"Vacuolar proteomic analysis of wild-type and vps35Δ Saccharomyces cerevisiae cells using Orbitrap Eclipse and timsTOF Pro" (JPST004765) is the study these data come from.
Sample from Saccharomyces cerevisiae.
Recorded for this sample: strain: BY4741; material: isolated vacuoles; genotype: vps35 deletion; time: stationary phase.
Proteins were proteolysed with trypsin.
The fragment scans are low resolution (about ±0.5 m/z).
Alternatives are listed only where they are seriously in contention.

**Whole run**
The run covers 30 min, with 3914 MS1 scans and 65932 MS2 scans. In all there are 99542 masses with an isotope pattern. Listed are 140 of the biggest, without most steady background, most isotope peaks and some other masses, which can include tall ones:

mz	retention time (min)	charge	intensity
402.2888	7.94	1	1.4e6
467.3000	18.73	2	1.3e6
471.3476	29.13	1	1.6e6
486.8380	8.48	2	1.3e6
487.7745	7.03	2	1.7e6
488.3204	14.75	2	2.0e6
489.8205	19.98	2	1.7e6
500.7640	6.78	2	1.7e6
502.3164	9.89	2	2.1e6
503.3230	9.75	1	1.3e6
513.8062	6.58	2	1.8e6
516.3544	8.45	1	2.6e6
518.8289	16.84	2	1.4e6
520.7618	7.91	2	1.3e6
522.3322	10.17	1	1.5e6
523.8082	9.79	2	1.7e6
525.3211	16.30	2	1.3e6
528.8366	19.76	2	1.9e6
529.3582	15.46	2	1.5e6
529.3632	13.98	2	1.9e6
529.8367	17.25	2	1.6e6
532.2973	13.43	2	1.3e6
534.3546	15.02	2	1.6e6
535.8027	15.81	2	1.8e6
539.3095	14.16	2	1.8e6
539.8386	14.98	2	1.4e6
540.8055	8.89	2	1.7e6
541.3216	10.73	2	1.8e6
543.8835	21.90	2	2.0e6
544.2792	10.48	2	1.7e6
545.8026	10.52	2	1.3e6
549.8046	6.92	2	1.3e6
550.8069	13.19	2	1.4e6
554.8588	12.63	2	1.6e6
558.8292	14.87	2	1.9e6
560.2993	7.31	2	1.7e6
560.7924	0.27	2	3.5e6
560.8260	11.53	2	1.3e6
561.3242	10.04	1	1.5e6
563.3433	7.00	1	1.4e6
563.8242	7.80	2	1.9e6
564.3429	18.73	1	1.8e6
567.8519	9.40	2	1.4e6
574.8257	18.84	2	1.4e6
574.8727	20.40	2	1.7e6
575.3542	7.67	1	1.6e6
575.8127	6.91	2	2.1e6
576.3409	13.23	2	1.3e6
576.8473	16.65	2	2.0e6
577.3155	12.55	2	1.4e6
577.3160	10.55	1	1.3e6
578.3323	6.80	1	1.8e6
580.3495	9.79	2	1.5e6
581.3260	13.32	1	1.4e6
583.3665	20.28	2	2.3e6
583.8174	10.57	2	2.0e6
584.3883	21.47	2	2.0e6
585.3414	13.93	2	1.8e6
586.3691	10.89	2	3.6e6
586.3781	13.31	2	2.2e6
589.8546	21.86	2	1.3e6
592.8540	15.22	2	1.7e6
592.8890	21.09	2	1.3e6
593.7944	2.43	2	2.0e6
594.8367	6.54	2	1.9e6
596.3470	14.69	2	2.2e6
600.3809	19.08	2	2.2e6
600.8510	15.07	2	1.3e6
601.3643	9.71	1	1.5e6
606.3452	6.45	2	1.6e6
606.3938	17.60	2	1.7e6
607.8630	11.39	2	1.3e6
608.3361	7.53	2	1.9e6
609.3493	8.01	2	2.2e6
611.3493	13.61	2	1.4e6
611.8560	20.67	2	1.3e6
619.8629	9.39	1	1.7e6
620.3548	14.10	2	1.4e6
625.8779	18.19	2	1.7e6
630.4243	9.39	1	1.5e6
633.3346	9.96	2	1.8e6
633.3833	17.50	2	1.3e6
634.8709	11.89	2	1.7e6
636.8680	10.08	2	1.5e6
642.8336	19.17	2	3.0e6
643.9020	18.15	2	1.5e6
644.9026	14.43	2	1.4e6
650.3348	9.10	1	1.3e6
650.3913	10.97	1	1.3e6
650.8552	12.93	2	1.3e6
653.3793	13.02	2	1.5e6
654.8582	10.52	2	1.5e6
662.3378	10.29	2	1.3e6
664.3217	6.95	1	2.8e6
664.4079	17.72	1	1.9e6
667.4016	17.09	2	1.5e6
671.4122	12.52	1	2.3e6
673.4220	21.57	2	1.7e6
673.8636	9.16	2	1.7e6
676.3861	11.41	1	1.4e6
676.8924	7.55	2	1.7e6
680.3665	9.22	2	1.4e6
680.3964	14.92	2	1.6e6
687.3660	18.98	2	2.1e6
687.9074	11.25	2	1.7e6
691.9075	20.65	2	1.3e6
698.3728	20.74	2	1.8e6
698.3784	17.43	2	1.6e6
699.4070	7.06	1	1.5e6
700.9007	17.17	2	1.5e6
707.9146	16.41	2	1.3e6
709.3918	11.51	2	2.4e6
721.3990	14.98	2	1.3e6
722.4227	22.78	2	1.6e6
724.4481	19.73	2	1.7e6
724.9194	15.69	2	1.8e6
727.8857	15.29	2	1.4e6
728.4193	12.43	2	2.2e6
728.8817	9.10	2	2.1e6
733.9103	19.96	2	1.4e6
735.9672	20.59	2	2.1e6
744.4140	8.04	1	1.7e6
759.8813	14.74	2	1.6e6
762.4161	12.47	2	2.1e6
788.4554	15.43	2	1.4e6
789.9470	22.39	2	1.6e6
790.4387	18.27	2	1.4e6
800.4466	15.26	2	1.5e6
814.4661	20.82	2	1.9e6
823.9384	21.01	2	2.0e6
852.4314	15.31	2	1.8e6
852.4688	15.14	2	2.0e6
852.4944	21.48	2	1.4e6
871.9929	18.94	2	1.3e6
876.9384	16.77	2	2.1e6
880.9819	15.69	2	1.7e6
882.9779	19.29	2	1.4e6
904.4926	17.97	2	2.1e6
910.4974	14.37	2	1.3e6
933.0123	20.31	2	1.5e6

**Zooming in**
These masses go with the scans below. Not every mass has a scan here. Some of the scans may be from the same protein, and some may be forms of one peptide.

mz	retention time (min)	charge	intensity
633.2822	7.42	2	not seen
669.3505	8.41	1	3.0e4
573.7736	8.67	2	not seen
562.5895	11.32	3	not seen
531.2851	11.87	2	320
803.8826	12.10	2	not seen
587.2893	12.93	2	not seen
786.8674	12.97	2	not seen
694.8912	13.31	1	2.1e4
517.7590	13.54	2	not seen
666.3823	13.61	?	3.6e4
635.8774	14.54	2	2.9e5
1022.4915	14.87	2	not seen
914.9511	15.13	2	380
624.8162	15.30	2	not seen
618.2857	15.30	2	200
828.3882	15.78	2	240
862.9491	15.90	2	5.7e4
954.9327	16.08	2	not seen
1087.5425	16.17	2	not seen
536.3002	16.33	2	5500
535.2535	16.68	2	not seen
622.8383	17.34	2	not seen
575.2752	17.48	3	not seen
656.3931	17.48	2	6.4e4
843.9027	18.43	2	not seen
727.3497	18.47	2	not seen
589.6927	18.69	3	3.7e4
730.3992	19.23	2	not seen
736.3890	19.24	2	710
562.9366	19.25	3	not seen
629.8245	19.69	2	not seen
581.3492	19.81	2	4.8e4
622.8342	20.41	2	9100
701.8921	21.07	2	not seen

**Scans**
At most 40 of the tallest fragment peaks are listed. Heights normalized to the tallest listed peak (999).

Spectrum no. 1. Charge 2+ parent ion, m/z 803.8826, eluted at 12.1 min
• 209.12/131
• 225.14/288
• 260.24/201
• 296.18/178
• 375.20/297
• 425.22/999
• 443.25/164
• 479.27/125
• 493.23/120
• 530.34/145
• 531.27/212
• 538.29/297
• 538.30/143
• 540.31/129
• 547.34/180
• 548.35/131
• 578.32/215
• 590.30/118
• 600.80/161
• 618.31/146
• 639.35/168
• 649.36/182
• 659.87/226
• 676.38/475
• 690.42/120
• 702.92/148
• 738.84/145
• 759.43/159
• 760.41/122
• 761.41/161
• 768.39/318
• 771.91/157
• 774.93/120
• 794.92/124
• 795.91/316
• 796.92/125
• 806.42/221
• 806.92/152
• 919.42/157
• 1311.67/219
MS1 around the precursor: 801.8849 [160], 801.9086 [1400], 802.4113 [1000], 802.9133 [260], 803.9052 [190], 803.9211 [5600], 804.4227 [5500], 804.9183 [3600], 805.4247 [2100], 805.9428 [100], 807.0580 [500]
Peaks accounted for: 260.24 -> y2 +LK; 547.34 -> y5 +AES; 676.38 -> y6 +E; 1311.67 -> y11; 225.14 -> b2 +SH; 296.18 -> b3 +A; 425.22 -> b4 +E; 538.29 -> b5 +L; 768.39 -> b7 +ET; 530.34 -> y5-NH3; 649.36 -> b6-H2O; 639.35 -> a6; 794.92 -> p-H2O^2
Candidate: SHAELETYEAESLK 0.99
From: Outer spore wall protein 7 (OSW7, P43611)

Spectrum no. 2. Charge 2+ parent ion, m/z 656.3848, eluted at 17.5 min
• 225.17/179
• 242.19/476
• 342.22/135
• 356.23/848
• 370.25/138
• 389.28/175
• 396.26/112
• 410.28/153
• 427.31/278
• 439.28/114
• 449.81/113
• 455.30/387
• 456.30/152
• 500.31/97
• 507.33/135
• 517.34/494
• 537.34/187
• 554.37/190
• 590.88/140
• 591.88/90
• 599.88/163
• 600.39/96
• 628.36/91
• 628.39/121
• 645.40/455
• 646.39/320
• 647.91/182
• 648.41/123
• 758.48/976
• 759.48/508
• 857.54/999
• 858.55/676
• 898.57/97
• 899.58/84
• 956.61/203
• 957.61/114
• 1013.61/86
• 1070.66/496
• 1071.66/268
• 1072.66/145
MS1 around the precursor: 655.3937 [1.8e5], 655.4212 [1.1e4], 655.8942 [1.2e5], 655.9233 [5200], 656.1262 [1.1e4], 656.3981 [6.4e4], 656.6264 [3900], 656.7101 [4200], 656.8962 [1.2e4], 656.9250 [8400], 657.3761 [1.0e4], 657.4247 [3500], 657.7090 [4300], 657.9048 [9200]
Peaks accounted for: 389.28 -> y3 +LEK; 517.34 -> y4 +Q; 645.40 -> y5 +Q; 758.48 -> y6 +L; 857.54 -> y7 +V; 956.61 -> y8 +V; 1070.66 -> y9 +N; 599.88 -> y10^2 +Q; 242.19 -> b2 +LQ; 356.23 -> b3 +N; 455.30 -> b4 +V; 554.37 -> b5 +V; 500.31 -> y4-NH3; 628.39 -> y5-NH3; 590.88 -> y10-H2O^2; 225.17 -> b2-NH3; 537.34 -> b5-NH3; 427.31 -> a4; 456.30 -> b4 iso1; 759.48 -> y6 iso1; 858.55 -> y7 iso1; 957.61 -> y8 iso1; 1071.66 -> y9 iso1
Candidate: LQNVVLQQLEK 0.99
From: Vacuolar fusion protein MON1 (MON1, P53129)

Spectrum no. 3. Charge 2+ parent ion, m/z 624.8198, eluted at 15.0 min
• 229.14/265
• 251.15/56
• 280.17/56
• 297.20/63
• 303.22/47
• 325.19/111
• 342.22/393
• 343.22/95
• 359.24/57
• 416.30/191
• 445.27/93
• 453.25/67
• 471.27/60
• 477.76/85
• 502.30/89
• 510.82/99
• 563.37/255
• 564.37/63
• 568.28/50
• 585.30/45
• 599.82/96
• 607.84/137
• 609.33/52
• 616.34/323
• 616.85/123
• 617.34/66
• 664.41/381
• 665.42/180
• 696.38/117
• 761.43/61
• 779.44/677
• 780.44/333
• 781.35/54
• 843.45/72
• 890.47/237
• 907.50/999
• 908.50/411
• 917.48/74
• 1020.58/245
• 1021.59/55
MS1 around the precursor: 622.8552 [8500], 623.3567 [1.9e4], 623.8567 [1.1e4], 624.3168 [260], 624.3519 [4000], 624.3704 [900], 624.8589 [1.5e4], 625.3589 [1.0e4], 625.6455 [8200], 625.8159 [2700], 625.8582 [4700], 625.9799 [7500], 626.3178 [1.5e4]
Peaks accounted for: 303.22 -> y2 +QR; 416.30 -> y3 +L; 563.37 -> y4 +F; 664.41 -> y5 +T; 779.44 -> y6 +D; 907.50 -> y7 +Q; 1020.58 -> y8 +I; 510.82 -> y8^2; 229.14 -> b2 +NN; 342.22 -> b3 +I; 585.30 -> b5 +QD; 761.43 -> y6-H2O; 890.47 -> y7-NH3; 445.27 -> y7-H2O^2; 325.19 -> b3-NH3; 453.25 -> b4-NH3; 568.28 -> b5-NH3; 564.37 -> y4 iso1; 665.42 -> y5 iso1; 780.44 -> y6 iso1; 908.50 -> y7 iso1; 1021.59 -> y8 iso1
Candidate: NNIQDTFLQR 0.99
From: Outer spore wall protein 7 (OSW7, P43611)

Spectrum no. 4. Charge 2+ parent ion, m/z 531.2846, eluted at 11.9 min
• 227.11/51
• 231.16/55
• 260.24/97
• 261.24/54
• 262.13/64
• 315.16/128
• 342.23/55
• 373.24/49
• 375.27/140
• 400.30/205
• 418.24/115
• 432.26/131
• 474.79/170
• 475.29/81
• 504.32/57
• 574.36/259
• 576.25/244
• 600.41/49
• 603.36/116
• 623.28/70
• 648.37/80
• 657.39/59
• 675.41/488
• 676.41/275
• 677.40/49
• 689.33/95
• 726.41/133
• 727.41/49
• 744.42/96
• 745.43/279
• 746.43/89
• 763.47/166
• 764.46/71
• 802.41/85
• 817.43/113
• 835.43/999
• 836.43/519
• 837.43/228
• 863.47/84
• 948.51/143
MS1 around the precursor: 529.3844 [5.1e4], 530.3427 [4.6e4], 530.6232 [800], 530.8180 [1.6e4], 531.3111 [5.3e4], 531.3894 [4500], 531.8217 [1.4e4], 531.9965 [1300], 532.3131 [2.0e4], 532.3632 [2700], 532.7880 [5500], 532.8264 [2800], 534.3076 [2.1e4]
Peaks accounted for: 260.24 -> y2 +LK; 375.27 -> y3 +D; 574.36 -> y5 +AQ; 675.41 -> y6 +T; 835.43 -> y7 +C[+57.0215]; 418.24 -> y7^2; 948.51 -> y8 +L; 474.79 -> y8^2; 227.11 -> b2 +LL; 802.41 -> b7; 657.39 -> y6-H2O; 817.43 -> y7-H2O; 676.41 -> y6 iso1; 836.43 -> y7 iso1
Candidate: LLC[+57.0215]TAQDLK 0.99
From: Protein FMP42 (FMP42, Q04991)

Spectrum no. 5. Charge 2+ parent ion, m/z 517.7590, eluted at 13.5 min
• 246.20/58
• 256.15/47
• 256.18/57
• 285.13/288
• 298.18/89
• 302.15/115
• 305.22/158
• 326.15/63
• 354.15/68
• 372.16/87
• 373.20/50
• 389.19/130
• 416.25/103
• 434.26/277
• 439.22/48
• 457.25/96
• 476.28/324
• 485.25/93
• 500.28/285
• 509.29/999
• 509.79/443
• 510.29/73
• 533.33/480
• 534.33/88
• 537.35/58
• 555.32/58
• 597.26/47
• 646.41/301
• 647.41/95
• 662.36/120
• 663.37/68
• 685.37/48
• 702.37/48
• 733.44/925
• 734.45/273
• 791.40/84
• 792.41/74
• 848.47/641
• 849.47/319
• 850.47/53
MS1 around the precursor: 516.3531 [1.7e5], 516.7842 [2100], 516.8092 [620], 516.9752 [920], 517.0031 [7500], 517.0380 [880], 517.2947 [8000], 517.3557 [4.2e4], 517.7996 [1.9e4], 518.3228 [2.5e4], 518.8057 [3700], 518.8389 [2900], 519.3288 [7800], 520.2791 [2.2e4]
Peaks accounted for: 305.22 -> y3 +SAK; 434.26 -> y4 +E; 533.33 -> y5 +V; 646.41 -> y6 +L; 733.44 -> y7 +S; 848.47 -> y8 +D; 302.15 -> b2 +WD; 389.19 -> b3 +S; 416.25 -> y4-H2O; 285.13 -> b2-NH3; 372.16 -> b3-NH3; 702.37 -> a6; 534.33 -> y5 iso1; 647.41 -> y6 iso1; 734.45 -> y7 iso1; 849.47 -> y8 iso1
Candidate: WDSLVESAK 0.99
From: PtdIns3K complex I subunit atg38 (ATG38, Q05789)

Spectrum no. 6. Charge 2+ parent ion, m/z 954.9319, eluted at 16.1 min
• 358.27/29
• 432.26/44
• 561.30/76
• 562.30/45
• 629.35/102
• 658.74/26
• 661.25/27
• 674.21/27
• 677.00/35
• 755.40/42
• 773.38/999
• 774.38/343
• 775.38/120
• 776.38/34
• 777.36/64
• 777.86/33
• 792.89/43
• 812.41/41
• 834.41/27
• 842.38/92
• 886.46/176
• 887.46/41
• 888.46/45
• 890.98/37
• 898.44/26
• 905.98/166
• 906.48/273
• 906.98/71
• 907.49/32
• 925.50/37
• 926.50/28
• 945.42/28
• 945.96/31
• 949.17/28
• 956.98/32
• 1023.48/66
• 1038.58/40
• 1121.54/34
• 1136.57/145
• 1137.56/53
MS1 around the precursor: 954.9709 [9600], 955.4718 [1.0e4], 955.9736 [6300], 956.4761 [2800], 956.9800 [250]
Peaks accounted for: 432.26 -> y3 +QER; 561.30 -> y4 +E; 773.38 -> y6 +PD; 886.46 -> y7 +I; 777.36 -> y14^2; 898.44 -> y16^2 +IE; 629.35 -> b6; 1023.48 -> b10; 1136.57 -> b11 +I; 792.89 -> y15-H3PO4^2; 812.41 -> b9-H3PO4; 925.50 -> b10-H3PO4; 905.98 -> p-H3PO4^2; 945.96 -> p-H2O^2; 774.38 -> y6 iso1; 887.46 -> y7 iso1; 926.50 -> b10-H3PO4 iso1; 1137.56 -> b11 iso1
Candidate: LIEGDTGS[+79.9663]GIIPDEQER 0.95
From: Protein FMP42 (FMP42, Q04991)

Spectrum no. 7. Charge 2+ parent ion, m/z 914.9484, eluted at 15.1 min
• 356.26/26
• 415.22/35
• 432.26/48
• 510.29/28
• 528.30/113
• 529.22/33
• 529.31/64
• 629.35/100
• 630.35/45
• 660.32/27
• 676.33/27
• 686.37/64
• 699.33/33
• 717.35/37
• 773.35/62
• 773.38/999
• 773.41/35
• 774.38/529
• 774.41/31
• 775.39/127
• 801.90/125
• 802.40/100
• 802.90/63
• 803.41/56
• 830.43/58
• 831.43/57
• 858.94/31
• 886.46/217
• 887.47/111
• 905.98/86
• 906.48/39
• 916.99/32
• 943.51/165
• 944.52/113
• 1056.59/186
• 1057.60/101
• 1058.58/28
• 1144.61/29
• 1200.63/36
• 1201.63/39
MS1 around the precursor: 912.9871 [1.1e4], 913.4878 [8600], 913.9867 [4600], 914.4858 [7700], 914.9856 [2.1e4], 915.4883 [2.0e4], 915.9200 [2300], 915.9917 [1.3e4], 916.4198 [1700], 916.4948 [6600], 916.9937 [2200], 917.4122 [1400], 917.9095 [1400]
Relative to scan 6, this peptide measures about 79.97 Da lighter. Shared peaks include that scan's b6, y3 and y7. Shifted by that mass: scan 6's b10 to 943.51.
Peaks accounted for: 432.26 -> y3 +QER; 676.33 -> y5 +DE; 886.46 -> y7 +IP; 1200.63 -> y11; 801.90 -> y15^2; 356.26 -> b3 +LIE; 528.30 -> b5 +GD; 629.35 -> b6 +T; 686.37 -> b7 +G; 830.43 -> b9 +SG; 943.51 -> b10 +I; 415.22 -> y3-NH3; 510.29 -> b5-H2O; 773.38 -> y6 or b8; 1056.59 -> y9 or b11; 905.98 -> p-H2O^2; 529.22 -> b5 iso1; 630.35 -> b6 iso1; 887.47 -> y7 iso1; 944.52 -> b10 iso1
Candidate: LIEGDTGSGIIPDEQER 0.99
From: Protein FMP42 (FMP42, Q04991)

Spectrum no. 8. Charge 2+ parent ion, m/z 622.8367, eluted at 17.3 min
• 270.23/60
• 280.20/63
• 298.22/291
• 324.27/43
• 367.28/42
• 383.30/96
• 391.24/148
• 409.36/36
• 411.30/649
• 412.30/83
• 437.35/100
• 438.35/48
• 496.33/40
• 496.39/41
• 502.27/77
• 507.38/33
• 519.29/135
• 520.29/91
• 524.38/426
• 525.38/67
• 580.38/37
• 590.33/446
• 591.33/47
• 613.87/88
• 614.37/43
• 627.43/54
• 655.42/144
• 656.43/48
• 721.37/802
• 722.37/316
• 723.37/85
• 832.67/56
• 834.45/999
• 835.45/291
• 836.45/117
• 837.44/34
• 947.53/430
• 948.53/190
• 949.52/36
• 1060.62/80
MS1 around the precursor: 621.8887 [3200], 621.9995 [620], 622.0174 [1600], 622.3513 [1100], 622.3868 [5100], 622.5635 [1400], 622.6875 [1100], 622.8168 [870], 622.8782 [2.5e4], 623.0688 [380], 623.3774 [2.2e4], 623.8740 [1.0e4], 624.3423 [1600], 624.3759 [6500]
Peaks accounted for: 391.24 -> y3 +SER; 519.29 -> y4 +Q; 590.33 -> y5 +A; 721.37 -> y6 +M; 834.45 -> y7 +L; 947.53 -> y8 +L; 1060.62 -> y9 +I; 298.22 -> b3 +SPI; 411.30 -> b4 +L; 524.38 -> b5 +L; 655.42 -> b6 +M; 502.27 -> y4-NH3; 280.20 -> b3-H2O; 507.38 -> b5-NH3; 270.23 -> a3; 383.30 -> a4; 496.39 -> a5; 627.43 -> a6; 613.87 -> p-H2O^2; 412.30 -> b4 iso1; 525.38 -> b5 iso1; 591.33 -> y5 iso1; 656.43 -> b6 iso1; 722.37 -> y6 iso1; 835.45 -> y7 iso1; 948.53 -> y8 iso1
Candidate: SPILLMAQSER 0.99
From: Vacuolar fusion protein MON1 (MON1, P53129)

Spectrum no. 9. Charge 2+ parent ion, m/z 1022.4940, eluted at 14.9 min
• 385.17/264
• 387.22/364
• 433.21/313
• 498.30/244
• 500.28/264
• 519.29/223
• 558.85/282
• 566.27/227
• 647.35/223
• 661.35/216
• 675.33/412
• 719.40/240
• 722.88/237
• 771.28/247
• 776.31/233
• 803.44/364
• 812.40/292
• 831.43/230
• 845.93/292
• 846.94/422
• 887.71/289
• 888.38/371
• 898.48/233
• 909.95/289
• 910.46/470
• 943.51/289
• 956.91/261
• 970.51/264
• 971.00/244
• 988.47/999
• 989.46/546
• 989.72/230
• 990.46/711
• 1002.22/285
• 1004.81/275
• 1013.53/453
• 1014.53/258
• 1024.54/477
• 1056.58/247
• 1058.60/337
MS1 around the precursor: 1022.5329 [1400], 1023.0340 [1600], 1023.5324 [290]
Peaks accounted for: 519.29 -> y4; 647.35 -> y5 +Q; 776.31 -> y6 +E; 988.47 -> y8 +PD; 943.51 -> b10; 1056.58 -> b11 +I; 812.40 -> b9-H2O; 385.17 -> a4; 500.28 -> a5; 1013.53 -> p-H2O^2; 989.46 -> y8 iso1
Candidate: LIEGDTGSGIIPDEQERQS 0.85
From: Protein FMP42 (FMP42, Q04991)

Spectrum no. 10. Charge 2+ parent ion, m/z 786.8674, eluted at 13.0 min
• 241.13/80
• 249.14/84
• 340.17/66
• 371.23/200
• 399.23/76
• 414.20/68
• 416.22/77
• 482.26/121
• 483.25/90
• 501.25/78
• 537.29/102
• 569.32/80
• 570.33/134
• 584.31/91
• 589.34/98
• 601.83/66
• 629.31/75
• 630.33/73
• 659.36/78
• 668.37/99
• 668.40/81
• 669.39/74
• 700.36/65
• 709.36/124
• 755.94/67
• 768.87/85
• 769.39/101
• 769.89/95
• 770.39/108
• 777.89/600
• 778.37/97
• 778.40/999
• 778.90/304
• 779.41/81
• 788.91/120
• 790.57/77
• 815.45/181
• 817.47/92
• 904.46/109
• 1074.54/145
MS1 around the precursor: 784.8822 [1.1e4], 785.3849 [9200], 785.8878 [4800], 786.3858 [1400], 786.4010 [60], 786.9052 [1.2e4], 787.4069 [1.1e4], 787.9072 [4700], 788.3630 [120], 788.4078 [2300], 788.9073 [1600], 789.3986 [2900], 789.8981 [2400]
Peaks accounted for: 569.32 -> y4; 668.37 -> y5 +V; 815.45 -> y6 +F; 537.29 -> y8^2 +EE; 601.83 -> y9^2 +E; 371.23 -> b3 +EQL; 629.31 -> b5 +EE; 709.36 -> b11^2; 399.23 -> y6-H2O^2; 241.13 -> b2-NH3; 482.26 -> b4-H2O; 777.89 -> p-H2O^2
Candidate: EQLEEEFVRQEH 0.99
From: Outer spore wall protein 7 (OSW7, P43611)

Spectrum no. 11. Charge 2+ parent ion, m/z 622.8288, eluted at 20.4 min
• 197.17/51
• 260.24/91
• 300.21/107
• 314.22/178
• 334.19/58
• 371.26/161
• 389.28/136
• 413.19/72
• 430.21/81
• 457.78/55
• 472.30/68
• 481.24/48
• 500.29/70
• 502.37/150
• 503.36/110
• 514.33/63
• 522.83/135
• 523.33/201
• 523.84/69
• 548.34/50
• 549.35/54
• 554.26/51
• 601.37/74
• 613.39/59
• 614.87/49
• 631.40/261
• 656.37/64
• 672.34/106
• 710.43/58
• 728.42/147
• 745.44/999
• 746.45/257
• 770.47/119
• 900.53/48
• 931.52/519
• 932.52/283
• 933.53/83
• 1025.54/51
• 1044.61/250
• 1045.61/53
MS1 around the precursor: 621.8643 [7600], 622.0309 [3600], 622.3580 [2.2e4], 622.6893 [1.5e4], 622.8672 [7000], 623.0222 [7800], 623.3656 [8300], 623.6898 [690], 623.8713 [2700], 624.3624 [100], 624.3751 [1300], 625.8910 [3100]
Peaks accounted for: 260.24 -> y2 +LK; 389.28 -> y3 +E; 502.37 -> y4 +L; 631.40 -> y5 +E; 745.44 -> y6 +N; 931.52 -> y7 +W; 1044.61 -> y8 +L; 522.83 -> y8^2; 314.22 -> b3 +AEL; 500.29 -> b4 +W; 371.26 -> y3-H2O; 613.39 -> y5-H2O; 728.42 -> y6-NH3; 472.30 -> a4; 746.45 -> y6 iso1; 932.52 -> y7 iso1; 1045.61 -> y8 iso1
Candidate: AELWNELELK 0.99
From: Peroxisomal biogenesis factor 3 (PEX3, P28795)

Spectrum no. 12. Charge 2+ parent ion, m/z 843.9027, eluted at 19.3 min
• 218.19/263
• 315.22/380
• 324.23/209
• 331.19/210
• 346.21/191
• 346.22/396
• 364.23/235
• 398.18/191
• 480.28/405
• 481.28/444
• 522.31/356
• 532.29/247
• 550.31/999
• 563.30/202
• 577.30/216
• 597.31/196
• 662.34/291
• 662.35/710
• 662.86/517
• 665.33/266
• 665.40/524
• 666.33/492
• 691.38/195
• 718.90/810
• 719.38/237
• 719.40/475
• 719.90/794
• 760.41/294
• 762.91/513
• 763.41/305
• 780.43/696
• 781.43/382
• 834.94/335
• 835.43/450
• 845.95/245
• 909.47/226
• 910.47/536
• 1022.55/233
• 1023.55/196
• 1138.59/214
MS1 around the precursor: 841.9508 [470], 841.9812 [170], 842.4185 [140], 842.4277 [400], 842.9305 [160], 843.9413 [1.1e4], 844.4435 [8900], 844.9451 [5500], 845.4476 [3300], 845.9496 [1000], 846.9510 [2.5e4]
Peaks accounted for: 480.28 -> y4; 665.40 -> y6 +GK; 780.43 -> y7 +D; 909.47 -> y8 +E; 1022.55 -> y9 +I; 662.35 -> y11^2 +WD; 718.90 -> y12^2 +I; 364.23 -> b3 +YSI; 550.31 -> b4 +W; 315.22 -> y3-H2O; 346.22 -> b3-H2O; 532.29 -> b4-H2O; 760.41 -> b6-H2O; 522.31 -> a4; 834.94 -> p-H2O^2; 781.43 -> y7 iso1
Candidate: YSIWDIEDGKFEGK 0.99
From: Signal peptidase complex subunit 3 (SPC3, Q12133)

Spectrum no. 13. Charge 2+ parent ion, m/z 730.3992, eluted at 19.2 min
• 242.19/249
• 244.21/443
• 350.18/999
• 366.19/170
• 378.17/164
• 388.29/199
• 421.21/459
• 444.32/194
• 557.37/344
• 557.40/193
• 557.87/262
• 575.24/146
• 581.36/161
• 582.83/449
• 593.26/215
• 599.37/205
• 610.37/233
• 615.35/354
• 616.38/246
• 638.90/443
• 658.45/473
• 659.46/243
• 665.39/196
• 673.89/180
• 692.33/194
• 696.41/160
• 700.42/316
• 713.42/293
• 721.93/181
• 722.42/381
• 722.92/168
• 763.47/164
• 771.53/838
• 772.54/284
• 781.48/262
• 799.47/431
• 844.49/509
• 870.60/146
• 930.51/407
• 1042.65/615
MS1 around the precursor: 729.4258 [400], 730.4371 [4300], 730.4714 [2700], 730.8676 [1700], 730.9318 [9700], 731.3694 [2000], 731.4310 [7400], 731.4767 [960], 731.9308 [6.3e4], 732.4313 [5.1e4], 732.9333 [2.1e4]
Peaks accounted for: 388.29 -> y3 +QLK; 844.49 -> y7; 673.89 -> y11^2; 242.19 -> b2 +LQ; 599.37 -> b5-NH3 or y5-NH3; 616.38 -> b5 or y5; 713.42 -> b6-NH3 or y6-NH3
Candidate: LQFNLNNDIQLK 0.90
From: PtdIns3K complex I subunit atg38 (ATG38, Q05789)

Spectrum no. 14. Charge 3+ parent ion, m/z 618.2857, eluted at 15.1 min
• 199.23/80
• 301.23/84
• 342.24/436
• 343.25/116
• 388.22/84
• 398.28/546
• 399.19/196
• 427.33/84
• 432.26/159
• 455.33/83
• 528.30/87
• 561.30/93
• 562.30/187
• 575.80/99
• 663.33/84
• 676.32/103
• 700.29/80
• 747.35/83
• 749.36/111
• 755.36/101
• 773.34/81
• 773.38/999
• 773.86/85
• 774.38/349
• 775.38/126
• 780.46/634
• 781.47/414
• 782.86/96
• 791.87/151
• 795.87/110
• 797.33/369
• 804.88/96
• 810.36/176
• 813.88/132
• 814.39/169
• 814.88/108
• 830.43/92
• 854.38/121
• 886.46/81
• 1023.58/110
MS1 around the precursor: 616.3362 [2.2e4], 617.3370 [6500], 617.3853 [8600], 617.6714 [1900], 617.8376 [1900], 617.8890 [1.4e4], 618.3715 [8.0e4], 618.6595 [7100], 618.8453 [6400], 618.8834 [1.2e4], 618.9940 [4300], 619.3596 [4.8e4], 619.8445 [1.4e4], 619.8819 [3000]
Compared with scan 7, this peptide measures about 23.95 Da heavier. Shared peaks include that scan's b5, b9 and y3. Moved by the same mass, divided by the ion's charge: that scan's y5 to 700.29, y15^2 to 813.88.
Peaks accounted for: 432.26 -> y3 +QER; 561.30 -> y4 +E; 700.29 -> y5 +D[+23.9581]; 797.33 -> y6 +P; 1023.58 -> y8 +II; 663.33 -> y12^2; 749.36 -> y14^2 +GD; 813.88 -> y15^2 +E; 528.30 -> b5; 773.38 -> b8 +TGS; 830.43 -> b9 +G; 804.88 -> y15-H2O^2; 755.36 -> b8-H2O; 199.23 -> a2
Candidate: LIEGDTGSGIIPDEQER + an aluminium ion in place of three protons (+23.958 Da) (site open) 0.90
From: Protein FMP42 (FMP42, Q04991)

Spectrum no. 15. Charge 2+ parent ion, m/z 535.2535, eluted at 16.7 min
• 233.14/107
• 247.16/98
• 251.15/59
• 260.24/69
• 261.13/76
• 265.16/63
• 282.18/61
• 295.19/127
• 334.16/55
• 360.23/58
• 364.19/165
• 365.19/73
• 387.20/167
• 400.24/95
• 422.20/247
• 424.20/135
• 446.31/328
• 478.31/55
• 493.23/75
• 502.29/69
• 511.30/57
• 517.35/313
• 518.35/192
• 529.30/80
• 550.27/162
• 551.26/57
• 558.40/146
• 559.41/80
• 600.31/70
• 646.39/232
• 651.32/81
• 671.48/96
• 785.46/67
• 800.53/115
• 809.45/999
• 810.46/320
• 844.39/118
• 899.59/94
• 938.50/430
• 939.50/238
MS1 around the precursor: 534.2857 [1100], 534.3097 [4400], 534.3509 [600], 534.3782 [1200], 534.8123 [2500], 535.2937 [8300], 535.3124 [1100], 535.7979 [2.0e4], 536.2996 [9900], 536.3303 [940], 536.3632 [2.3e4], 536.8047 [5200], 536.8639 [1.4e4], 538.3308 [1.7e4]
Peaks accounted for: 260.24 -> y2 +IK; 446.31 -> y3 +W; 517.35 -> y4 +A; 646.39 -> y5 +E; 809.45 -> y6 +Y; 938.50 -> y7 +E; 261.13 -> b2 +ME; 424.20 -> b3 +Y; 233.14 -> a2; 810.46 -> y6 iso1; 939.50 -> y7 iso1
Candidate: MEYEAWIK 0.99
From: Outer spore wall protein 7 (OSW7, P43611)

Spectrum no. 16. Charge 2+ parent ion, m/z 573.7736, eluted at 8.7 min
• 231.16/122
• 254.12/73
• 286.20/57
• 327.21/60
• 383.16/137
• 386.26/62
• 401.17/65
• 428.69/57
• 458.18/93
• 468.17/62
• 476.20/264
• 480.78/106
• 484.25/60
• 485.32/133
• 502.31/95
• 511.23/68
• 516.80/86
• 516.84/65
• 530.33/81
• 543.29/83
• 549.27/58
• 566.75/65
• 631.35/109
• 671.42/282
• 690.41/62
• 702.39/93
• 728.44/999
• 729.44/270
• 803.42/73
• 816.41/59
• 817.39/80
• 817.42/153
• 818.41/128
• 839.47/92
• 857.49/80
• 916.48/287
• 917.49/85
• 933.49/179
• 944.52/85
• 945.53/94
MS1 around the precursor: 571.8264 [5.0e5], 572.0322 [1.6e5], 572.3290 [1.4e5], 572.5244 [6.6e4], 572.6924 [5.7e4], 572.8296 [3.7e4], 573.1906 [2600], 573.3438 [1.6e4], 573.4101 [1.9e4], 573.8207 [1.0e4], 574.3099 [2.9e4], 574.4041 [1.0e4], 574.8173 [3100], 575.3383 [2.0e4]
Peaks accounted for: 386.26 -> y3 +NPR; 485.32 -> y4 +V; 671.42 -> y6 +VS; 728.44 -> y7 +G; 857.49 -> y8 +E; 944.52 -> y9 +S; 476.20 -> b5; 254.12 -> y2-H2O; 327.21 -> y6-H2O^2; 839.47 -> y8-H2O; 401.17 -> b4-H2O; 458.18 -> b5-H2O; 729.44 -> y7 iso1
Candidate: DSSEGVSVNPR 0.99
From: DOCK-like protein 1 (DCK1, Q06409)

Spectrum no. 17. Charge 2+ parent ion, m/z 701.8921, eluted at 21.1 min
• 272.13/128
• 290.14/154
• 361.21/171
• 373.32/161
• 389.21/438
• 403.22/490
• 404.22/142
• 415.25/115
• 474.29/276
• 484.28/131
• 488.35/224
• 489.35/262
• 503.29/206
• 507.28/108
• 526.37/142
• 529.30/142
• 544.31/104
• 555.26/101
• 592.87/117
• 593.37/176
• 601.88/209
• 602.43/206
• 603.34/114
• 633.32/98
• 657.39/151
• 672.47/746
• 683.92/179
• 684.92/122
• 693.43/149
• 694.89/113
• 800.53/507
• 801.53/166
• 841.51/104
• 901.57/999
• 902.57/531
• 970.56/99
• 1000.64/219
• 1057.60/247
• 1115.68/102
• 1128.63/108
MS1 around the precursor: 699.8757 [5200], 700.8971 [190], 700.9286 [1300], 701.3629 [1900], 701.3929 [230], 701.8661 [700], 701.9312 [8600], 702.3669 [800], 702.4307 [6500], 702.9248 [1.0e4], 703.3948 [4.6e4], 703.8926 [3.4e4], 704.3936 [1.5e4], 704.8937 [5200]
Peaks accounted for: 373.32 -> y3 +LLK; 488.35 -> y4 +D; 672.47 -> y6 +AI; 800.53 -> y7 +Q; 901.57 -> y8 +T; 1000.64 -> y9 +V; 1115.68 -> y10 +D; 601.88 -> y11^2 +S; 403.22 -> b4; 484.28 -> b5-H2O; 474.29 -> a5; 404.22 -> b4 iso1; 801.53 -> y7 iso1; 902.57 -> y8 iso1
Candidate: LSSDVTQAIDLLK 0.99
From: PtdIns3K complex I subunit atg38 (ATG38, Q05789)

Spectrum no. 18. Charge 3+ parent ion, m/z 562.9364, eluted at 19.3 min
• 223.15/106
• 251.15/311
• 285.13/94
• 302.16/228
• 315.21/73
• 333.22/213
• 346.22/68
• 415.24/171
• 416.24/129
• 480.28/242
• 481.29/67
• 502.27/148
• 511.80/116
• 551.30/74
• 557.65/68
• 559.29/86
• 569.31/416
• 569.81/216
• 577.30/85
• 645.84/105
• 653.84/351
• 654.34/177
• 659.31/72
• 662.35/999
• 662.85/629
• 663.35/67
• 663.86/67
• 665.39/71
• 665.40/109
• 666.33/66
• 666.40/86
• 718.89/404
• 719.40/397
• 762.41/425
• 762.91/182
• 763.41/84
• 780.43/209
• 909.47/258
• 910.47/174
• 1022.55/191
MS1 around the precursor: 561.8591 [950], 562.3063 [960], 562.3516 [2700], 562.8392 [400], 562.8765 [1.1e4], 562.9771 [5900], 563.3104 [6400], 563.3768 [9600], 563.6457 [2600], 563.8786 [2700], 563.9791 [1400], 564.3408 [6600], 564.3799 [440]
The same neutral mass as scan 12, in a different charge state and at about the same time. Shared peaks include that scan's y4, y6, y7, y8, y11^2 and y12^2.
Peaks accounted for: 333.22 -> y3 +EGK; 480.28 -> y4 +F; 665.40 -> y6 +GK; 780.43 -> y7 +D; 909.47 -> y8 +E; 569.31 -> y10^2 +DI; 662.35 -> y11^2 +W; 718.89 -> y12^2 +I; 762.41 -> y13^2 +S; 251.15 -> b2 +YS; 315.21 -> y3-H2O; 346.22 -> b3-H2O; 223.15 -> a2; 511.80 -> y9^2 or b8^2; 1022.55 -> y9 or b8; 481.29 -> y4 iso1; 910.47 -> y8 iso1
Candidate: YSIWDIEDGKFEGK 0.99
From: Signal peptidase complex subunit 3 (SPC3, Q12133)

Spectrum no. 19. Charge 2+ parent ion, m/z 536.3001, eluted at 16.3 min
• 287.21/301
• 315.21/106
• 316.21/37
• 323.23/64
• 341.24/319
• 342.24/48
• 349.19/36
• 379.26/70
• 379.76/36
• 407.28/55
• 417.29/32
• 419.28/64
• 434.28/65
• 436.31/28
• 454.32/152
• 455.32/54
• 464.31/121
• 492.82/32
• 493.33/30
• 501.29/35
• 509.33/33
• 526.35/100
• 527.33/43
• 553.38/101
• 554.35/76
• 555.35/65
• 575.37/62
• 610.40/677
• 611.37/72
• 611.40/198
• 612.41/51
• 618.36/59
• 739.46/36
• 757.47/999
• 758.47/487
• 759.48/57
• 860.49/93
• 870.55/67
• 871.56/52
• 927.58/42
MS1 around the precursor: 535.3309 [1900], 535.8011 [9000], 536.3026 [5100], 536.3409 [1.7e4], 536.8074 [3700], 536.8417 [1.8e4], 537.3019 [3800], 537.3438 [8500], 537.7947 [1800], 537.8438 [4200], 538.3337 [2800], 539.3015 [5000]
Peaks accounted for: 341.24 -> y3 +HGK; 454.32 -> y4 +L; 553.38 -> y5 +V; 610.40 -> y6 +G; 757.47 -> y7 +F; 379.26 -> y7^2; 870.55 -> y8 +I; 927.58 -> y9 +G; 464.31 -> y9^2; 492.82 -> y10^2 +G; 315.21 -> b4; 618.36 -> b7 +FGV; 323.23 -> y3-H2O; 436.31 -> y4-H2O; 739.46 -> y7-H2O; 501.29 -> b6-H2O; 287.21 -> a4; 434.28 -> a5; 455.32 -> y4 iso1; 611.37 -> y6 iso1; 758.47 -> y7 iso1
Candidate: SGGIFGVLHGK 0.99
From: Protein FMP42 (FMP42, Q04991)

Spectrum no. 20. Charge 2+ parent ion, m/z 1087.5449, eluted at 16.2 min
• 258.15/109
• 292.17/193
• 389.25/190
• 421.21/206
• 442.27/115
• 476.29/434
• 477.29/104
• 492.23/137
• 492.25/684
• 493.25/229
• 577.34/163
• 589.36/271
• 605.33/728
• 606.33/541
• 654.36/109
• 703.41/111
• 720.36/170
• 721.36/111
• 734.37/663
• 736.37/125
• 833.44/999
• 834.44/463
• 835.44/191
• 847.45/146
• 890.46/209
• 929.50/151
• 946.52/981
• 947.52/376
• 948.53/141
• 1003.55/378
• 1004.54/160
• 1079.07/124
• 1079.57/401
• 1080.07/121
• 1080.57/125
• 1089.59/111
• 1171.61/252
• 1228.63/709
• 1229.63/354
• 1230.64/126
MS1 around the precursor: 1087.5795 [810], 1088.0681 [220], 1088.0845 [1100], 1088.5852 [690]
Peaks accounted for: 389.25 -> y3 +QNK; 476.29 -> y4 +S; 589.36 -> y5 +L; 703.41 -> y6 +N; 1171.61 -> y10; 1228.63 -> y11 +G; 292.17 -> b2 +YQ; 421.21 -> b3 +E; 492.25 -> b4 +A; 605.33 -> b5 +I; 734.37 -> b6 +E; 833.44 -> b7 +V; 1003.55 -> b9 +LG; 577.34 -> a5; 929.50 -> b8-NH3 or y8-NH3; 946.52 -> y8 or b8; 477.29 -> y4 iso1; 493.25 -> b4 iso1; 834.44 -> b7 iso1; 1004.54 -> b9 iso1; 1229.63 -> y11 iso1
Candidate: YQEAIEVLGPQNENLSQNK 0.90
From: PtdIns3K complex I subunit atg38 (ATG38, Q05789)

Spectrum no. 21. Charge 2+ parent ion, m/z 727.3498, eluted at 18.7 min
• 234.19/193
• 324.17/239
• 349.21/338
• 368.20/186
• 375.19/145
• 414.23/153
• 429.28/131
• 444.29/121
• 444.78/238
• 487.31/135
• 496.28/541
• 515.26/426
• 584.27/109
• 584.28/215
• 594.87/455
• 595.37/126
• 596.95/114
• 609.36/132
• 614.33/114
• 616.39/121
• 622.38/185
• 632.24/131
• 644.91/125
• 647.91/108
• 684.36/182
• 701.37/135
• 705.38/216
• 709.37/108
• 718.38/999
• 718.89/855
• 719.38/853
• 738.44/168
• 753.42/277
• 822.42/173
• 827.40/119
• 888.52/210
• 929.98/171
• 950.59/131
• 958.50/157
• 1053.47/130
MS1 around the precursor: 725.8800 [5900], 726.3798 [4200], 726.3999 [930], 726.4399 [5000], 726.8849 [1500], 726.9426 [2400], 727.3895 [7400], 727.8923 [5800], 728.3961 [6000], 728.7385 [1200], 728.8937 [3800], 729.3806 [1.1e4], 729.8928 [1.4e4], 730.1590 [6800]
Peaks accounted for: 234.19 -> y2 +SK; 349.21 -> y3 +D; 496.28 -> y4 +F; 609.36 -> y5 +L; 753.42 -> y7 +GS; 368.20 -> b3 +HTE; 515.26 -> b4 +F; 701.37 -> b6 +SV; 958.50 -> b9 +GSL; 584.28 -> b5-H2O; 827.40 -> b8-H2O; 487.31 -> a4; 718.38 -> p-H2O^2
Candidate: HTEFSVGSLFDSK 0.99
From: Outer spore wall protein 7 (OSW7, P43611)

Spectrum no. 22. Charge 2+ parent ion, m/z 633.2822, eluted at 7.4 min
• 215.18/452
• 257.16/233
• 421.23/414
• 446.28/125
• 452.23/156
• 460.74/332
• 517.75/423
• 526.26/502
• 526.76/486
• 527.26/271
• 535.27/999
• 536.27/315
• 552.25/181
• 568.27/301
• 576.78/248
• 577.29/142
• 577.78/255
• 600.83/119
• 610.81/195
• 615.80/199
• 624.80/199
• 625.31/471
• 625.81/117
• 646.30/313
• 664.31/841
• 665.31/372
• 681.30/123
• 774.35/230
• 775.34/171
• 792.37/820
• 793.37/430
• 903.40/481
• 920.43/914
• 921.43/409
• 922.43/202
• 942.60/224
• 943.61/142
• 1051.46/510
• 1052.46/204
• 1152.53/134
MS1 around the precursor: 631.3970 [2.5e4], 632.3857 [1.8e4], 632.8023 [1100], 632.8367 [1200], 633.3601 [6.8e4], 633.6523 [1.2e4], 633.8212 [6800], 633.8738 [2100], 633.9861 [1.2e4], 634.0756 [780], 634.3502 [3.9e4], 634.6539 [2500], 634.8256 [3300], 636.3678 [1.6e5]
Peaks accounted for: 421.23 -> y3 +C[+57.0215]NK; 535.27 -> y4 +N; 664.31 -> y5 +E; 792.37 -> y6 +Q; 920.43 -> y7 +Q; 460.74 -> y7^2; 1051.46 -> y8 +M; 526.26 -> y8^2; 1152.53 -> y9 +T; 576.78 -> y9^2; 215.18 -> b2 +LT; 774.35 -> y6-H2O; 446.28 -> a4; 536.27 -> y4 iso1; 665.31 -> y5 iso1; 793.37 -> y6 iso1; 921.43 -> y7 iso1; 1052.46 -> y8 iso1
Candidate: LTMQQENC[+57.0215]NK 0.99
From: Peroxisomal biogenesis factor 3 (PEX3, P28795)

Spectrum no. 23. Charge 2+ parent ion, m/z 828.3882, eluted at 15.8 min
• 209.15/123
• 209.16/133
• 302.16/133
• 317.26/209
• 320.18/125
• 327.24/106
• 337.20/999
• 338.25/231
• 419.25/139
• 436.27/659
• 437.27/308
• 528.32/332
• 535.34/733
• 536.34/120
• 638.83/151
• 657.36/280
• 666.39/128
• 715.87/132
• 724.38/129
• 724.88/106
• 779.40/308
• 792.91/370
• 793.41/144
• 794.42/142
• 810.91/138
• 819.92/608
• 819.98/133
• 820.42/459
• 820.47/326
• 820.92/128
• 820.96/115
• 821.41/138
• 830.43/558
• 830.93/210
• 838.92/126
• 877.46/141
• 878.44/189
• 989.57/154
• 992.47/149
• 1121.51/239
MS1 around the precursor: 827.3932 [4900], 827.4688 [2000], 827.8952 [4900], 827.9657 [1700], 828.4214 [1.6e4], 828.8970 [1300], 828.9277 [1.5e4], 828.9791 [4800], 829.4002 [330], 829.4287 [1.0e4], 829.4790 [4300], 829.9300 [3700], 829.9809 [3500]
Peaks accounted for: 528.32 -> y4; 657.36 -> y5 +E; 820.42 -> y6 +Y; 877.46 -> y7 +G; 992.47 -> y8 +D; 1121.51 -> y9 +E; 724.38 -> y12^2 +QVV; 792.91 -> y13^2 +H; 209.16 -> b2 +AH; 337.20 -> b3 +Q; 436.27 -> b4 +V; 535.34 -> b5 +V; 779.40 -> b7 +ED; 320.18 -> b3-NH3; 419.25 -> b4-NH3; 536.34 -> b5 iso1
Candidate: AHQVVEDGYEFFSK 0.99
From: Serine/threonine-protein phosphatase PP1-2 (GLC7, P32598)

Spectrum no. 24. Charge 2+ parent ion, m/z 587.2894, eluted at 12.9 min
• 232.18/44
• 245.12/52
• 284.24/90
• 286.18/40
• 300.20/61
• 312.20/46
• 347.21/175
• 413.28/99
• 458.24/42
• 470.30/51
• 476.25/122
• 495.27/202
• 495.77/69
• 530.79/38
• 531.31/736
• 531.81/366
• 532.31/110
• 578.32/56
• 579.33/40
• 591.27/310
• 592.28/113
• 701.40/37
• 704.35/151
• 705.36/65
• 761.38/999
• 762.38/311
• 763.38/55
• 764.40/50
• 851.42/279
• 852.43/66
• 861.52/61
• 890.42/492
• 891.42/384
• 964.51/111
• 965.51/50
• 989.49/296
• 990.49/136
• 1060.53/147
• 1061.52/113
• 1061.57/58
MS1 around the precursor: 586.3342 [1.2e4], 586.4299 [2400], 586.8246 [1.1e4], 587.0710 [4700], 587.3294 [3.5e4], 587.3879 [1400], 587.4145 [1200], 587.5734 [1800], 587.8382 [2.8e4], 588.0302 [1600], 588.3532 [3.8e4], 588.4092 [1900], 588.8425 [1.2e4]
Peaks accounted for: 232.18 -> y2 +GR; 347.21 -> y3 +N[+0.9840]; 476.25 -> y4 +E; 591.27 -> y5 +D; 704.35 -> y6 +L; 761.38 -> y7 +G; 890.42 -> y8 +E; 989.49 -> y9 +V; 495.27 -> y9^2; 1060.53 -> y10 +A; 530.79 -> y10^2; 284.24 -> b3 +IAV; 413.28 -> b4 +E; 470.30 -> b5 +G; 458.24 -> y4-H2O; 578.32 -> p-H2O^2; 592.28 -> y5 iso1; 705.36 -> y6 iso1; 762.38 -> y7 iso1; 990.49 -> y9 iso1; 1061.52 -> y10 iso1
Candidate: IAVEGLDEN[+0.9840]GR 0.98
From: Protein FMP42 (FMP42, Q04991)

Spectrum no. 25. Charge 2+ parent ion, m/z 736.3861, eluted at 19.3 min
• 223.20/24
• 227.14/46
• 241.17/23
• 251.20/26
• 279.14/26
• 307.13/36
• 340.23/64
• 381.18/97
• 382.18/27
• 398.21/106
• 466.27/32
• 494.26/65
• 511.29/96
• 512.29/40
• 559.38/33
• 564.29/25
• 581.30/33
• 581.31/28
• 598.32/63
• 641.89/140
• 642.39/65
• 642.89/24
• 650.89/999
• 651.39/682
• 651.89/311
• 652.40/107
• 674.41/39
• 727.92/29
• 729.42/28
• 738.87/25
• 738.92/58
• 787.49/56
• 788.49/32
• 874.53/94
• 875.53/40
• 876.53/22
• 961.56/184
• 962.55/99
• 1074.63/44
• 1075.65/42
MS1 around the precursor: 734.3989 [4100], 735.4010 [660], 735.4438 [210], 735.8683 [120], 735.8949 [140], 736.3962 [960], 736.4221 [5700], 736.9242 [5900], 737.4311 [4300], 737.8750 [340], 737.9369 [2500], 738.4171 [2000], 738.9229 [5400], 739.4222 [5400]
Peaks accounted for: 559.38 -> y5; 674.41 -> y6 +D; 787.49 -> y7 +L; 874.53 -> y8 +S; 961.56 -> y9 +S; 1074.63 -> y10 +L; 650.89 -> y12^2 +PE; 398.21 -> b4; 511.29 -> b5 +L; 598.32 -> b6 +S; 641.89 -> y12-H2O^2; 251.20 -> b3-H2O; 381.18 -> b4-NH3; 494.26 -> b5-NH3; 581.30 -> b6-NH3; 241.17 -> a3; 382.18 -> b4-NH3 iso1; 512.29 -> b5 iso1; 788.49 -> y7 iso1; 875.53 -> y8 iso1; 962.55 -> y9 iso1
Candidate: GNPELSSLDEVLAK 0.99
From: UPF0495 protein YPR010C-A (YPR010C-A, A5Z2X5)

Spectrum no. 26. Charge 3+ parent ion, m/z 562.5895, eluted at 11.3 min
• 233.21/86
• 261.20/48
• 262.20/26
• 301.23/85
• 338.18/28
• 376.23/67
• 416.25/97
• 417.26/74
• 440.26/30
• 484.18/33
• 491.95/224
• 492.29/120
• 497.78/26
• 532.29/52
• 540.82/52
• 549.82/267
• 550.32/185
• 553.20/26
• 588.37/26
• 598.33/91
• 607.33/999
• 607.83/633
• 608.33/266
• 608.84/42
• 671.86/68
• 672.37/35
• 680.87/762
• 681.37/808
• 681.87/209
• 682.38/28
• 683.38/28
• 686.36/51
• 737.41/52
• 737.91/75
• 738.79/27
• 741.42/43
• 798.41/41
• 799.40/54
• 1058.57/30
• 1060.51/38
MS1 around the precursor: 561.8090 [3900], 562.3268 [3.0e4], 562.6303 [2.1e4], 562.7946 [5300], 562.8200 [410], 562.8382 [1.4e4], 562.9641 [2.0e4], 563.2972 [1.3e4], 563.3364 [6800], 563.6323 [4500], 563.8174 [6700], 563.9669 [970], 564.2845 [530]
Peaks accounted for: 492.29 -> y8^2; 549.82 -> y9^2 +D; 607.33 -> y10^2 +D; 588.37 -> y5-NH3; 598.33 -> b10^2 or y10-H2O^2
Candidate: EEVNDDYSKDTIEK at M+1 0.75
From: Citrate synthase, peroxisomal (CIT2, P08679), if the peptide is right

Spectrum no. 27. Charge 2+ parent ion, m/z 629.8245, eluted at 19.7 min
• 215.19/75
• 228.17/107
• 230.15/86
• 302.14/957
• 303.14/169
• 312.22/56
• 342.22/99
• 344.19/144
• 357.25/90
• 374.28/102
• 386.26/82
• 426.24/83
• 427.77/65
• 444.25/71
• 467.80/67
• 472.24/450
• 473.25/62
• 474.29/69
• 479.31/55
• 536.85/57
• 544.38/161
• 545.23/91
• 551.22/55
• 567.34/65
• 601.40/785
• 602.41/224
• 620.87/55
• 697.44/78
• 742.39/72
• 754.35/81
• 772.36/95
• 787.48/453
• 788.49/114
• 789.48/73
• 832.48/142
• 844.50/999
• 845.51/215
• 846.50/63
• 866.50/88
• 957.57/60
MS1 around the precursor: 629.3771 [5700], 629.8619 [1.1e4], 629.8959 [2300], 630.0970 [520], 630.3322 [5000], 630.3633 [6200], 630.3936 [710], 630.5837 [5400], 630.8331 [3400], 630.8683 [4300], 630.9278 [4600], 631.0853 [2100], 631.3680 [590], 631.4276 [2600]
Peaks accounted for: 374.28 -> y3 +INK; 544.38 -> y5 +GL; 601.40 -> y6 +G; 787.48 -> y7 +W; 844.50 -> y8 +G; 957.57 -> y9 +L; 479.31 -> y9^2; 536.85 -> y10^2 +D; 302.14 -> b3 +DAD; 472.24 -> b5 +LG; 772.36 -> b8 +WGG; 357.25 -> y3-NH3; 697.44 -> b7-H2O; 754.35 -> b8-H2O; 444.25 -> a5; 620.87 -> p-H2O^2; 473.25 -> b5 iso1; 602.41 -> y6 iso1; 788.49 -> y7 iso1; 845.51 -> y8 iso1
Candidate: DADLGWGGLINK 0.99
From: DOCK-like protein 1 (DCK1, Q06409)

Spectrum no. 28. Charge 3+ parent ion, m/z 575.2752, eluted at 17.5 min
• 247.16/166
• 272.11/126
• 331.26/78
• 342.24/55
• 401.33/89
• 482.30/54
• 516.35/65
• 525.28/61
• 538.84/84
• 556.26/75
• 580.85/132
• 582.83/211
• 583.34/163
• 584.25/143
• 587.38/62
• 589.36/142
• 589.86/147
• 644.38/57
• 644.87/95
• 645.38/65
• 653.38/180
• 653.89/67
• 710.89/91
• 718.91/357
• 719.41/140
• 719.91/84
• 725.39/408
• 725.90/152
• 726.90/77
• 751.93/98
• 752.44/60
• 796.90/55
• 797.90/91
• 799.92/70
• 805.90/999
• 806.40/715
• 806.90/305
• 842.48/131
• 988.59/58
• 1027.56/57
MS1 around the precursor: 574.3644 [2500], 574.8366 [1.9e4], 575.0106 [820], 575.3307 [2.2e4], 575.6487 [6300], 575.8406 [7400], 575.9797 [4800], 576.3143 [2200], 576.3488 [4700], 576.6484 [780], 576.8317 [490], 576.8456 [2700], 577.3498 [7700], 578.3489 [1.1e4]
Peaks accounted for: 401.33 -> y3 +LLR; 516.35 -> y4 +D; 842.48 -> y6 +YY; 583.34 -> y9^2 +HGQ[+0.9840]; 725.90 -> y12^2 +GDI; 805.90 -> y13^2 +C[+57.0215]; 331.26 -> b3 +IC[+57.0215]G; 718.91 -> b12^2; 796.90 -> y13-H2O^2; 1027.56 -> b9-H2O; 653.38 -> b11-H2O^2
Candidate: IC[+57.0215]GDIHGQ[+0.9840]YYDLLR 0.75
From: Serine/threonine-protein phosphatase PP1-2 (GLC7, P32598), if the peptide is right

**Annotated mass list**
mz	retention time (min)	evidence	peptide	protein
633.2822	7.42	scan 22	LTMQQENC[+57.0215]NK	PEX3
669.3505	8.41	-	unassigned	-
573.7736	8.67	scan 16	DSSEGVSVNPR	DCK1
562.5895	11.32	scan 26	EEVNDDYSKDTIEK at M+1 (uncertain)	CIT2, if the peptide is right
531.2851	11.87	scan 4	LLC[+57.0215]TAQDLK	FMP42
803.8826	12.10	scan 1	SHAELETYEAESLK	OSW7
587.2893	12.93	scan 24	IAVEGLDEN[+0.9840]GR	FMP42
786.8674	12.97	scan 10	EQLEEEFVRQEH	OSW7
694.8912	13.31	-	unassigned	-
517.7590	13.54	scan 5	WDSLVESAK	ATG38
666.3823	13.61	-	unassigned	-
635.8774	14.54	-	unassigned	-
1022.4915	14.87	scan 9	LIEGDTGSGIIPDEQERQS	FMP42
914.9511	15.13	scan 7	LIEGDTGSGIIPDEQER	FMP42
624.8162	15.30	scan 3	NNIQDTFLQR	OSW7
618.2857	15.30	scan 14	LIEGDTGSGIIPDEQER, carrying an aluminium ion in place of three protons (+23.958 Da) at an undetermined site	FMP42
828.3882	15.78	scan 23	AHQVVEDGYEFFSK	GLC7
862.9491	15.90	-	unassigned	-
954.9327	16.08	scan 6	LIEGDTGS[+79.9663]GIIPDEQER	FMP42
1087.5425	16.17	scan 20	YQEAIEVLGPQNENLSQNK	ATG38
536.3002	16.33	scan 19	SGGIFGVLHGK	FMP42
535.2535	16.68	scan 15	MEYEAWIK	OSW7
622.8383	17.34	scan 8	SPILLMAQSER	MON1
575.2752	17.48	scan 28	IC[+57.0215]GDIHGQ[+0.9840]YYDLLR (uncertain)	GLC7, if the peptide is right
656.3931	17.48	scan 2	LQNVVLQQLEK	MON1
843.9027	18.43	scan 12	YSIWDIEDGKFEGK	SPC3
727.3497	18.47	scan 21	HTEFSVGSLFDSK	OSW7
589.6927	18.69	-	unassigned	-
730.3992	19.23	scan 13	LQFNLNNDIQLK	ATG38
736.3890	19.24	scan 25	GNPELSSLDEVLAK	YPR010C-A
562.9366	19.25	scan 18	YSIWDIEDGKFEGK	SPC3
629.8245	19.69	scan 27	DADLGWGGLINK	DCK1
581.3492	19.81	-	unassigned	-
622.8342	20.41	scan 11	AELWNELELK	PEX3
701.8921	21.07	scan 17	LSSDVTQAIDLLK	ATG38

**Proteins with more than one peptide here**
- Scans 1, 3, 10, 15 and 21: 5 peptides of Outer spore wall protein 7 (OSW7, P43611). These scans cover residues 41-53, 236-257, 475-484 and 499-510 of its 510 residues.
- Scans 2 and 8: 2 peptides of Vacuolar fusion protein MON1 (MON1, P53129). These scans cover residues 244-254 and 338-348 of its 644 residues.
- Scans 4, 6, 7, 9, 14, 19 and 24: 5 peptides of Protein FMP42 (FMP42, Q04991). These scans cover residues 54-62, 220-249 and 283-293 of its 504 residues.
- Scans 5, 13, 17 and 20: 4 peptides of PtdIns3K complex I subunit atg38 (ATG38, Q05789). These scans cover residues 30-61, 138-149 and 210-218 of its 226 residues.
- Scans 11 and 22: 2 peptides of Peroxisomal biogenesis factor 3 (PEX3, P28795). These scans cover residues 125-134 and 172-181 of its 441 residues.
- Scans 16 and 27: 2 peptides of DOCK-like protein 1 (DCK1, Q06409). These scans cover residues 498-509 and 513-523 of its 1932 residues.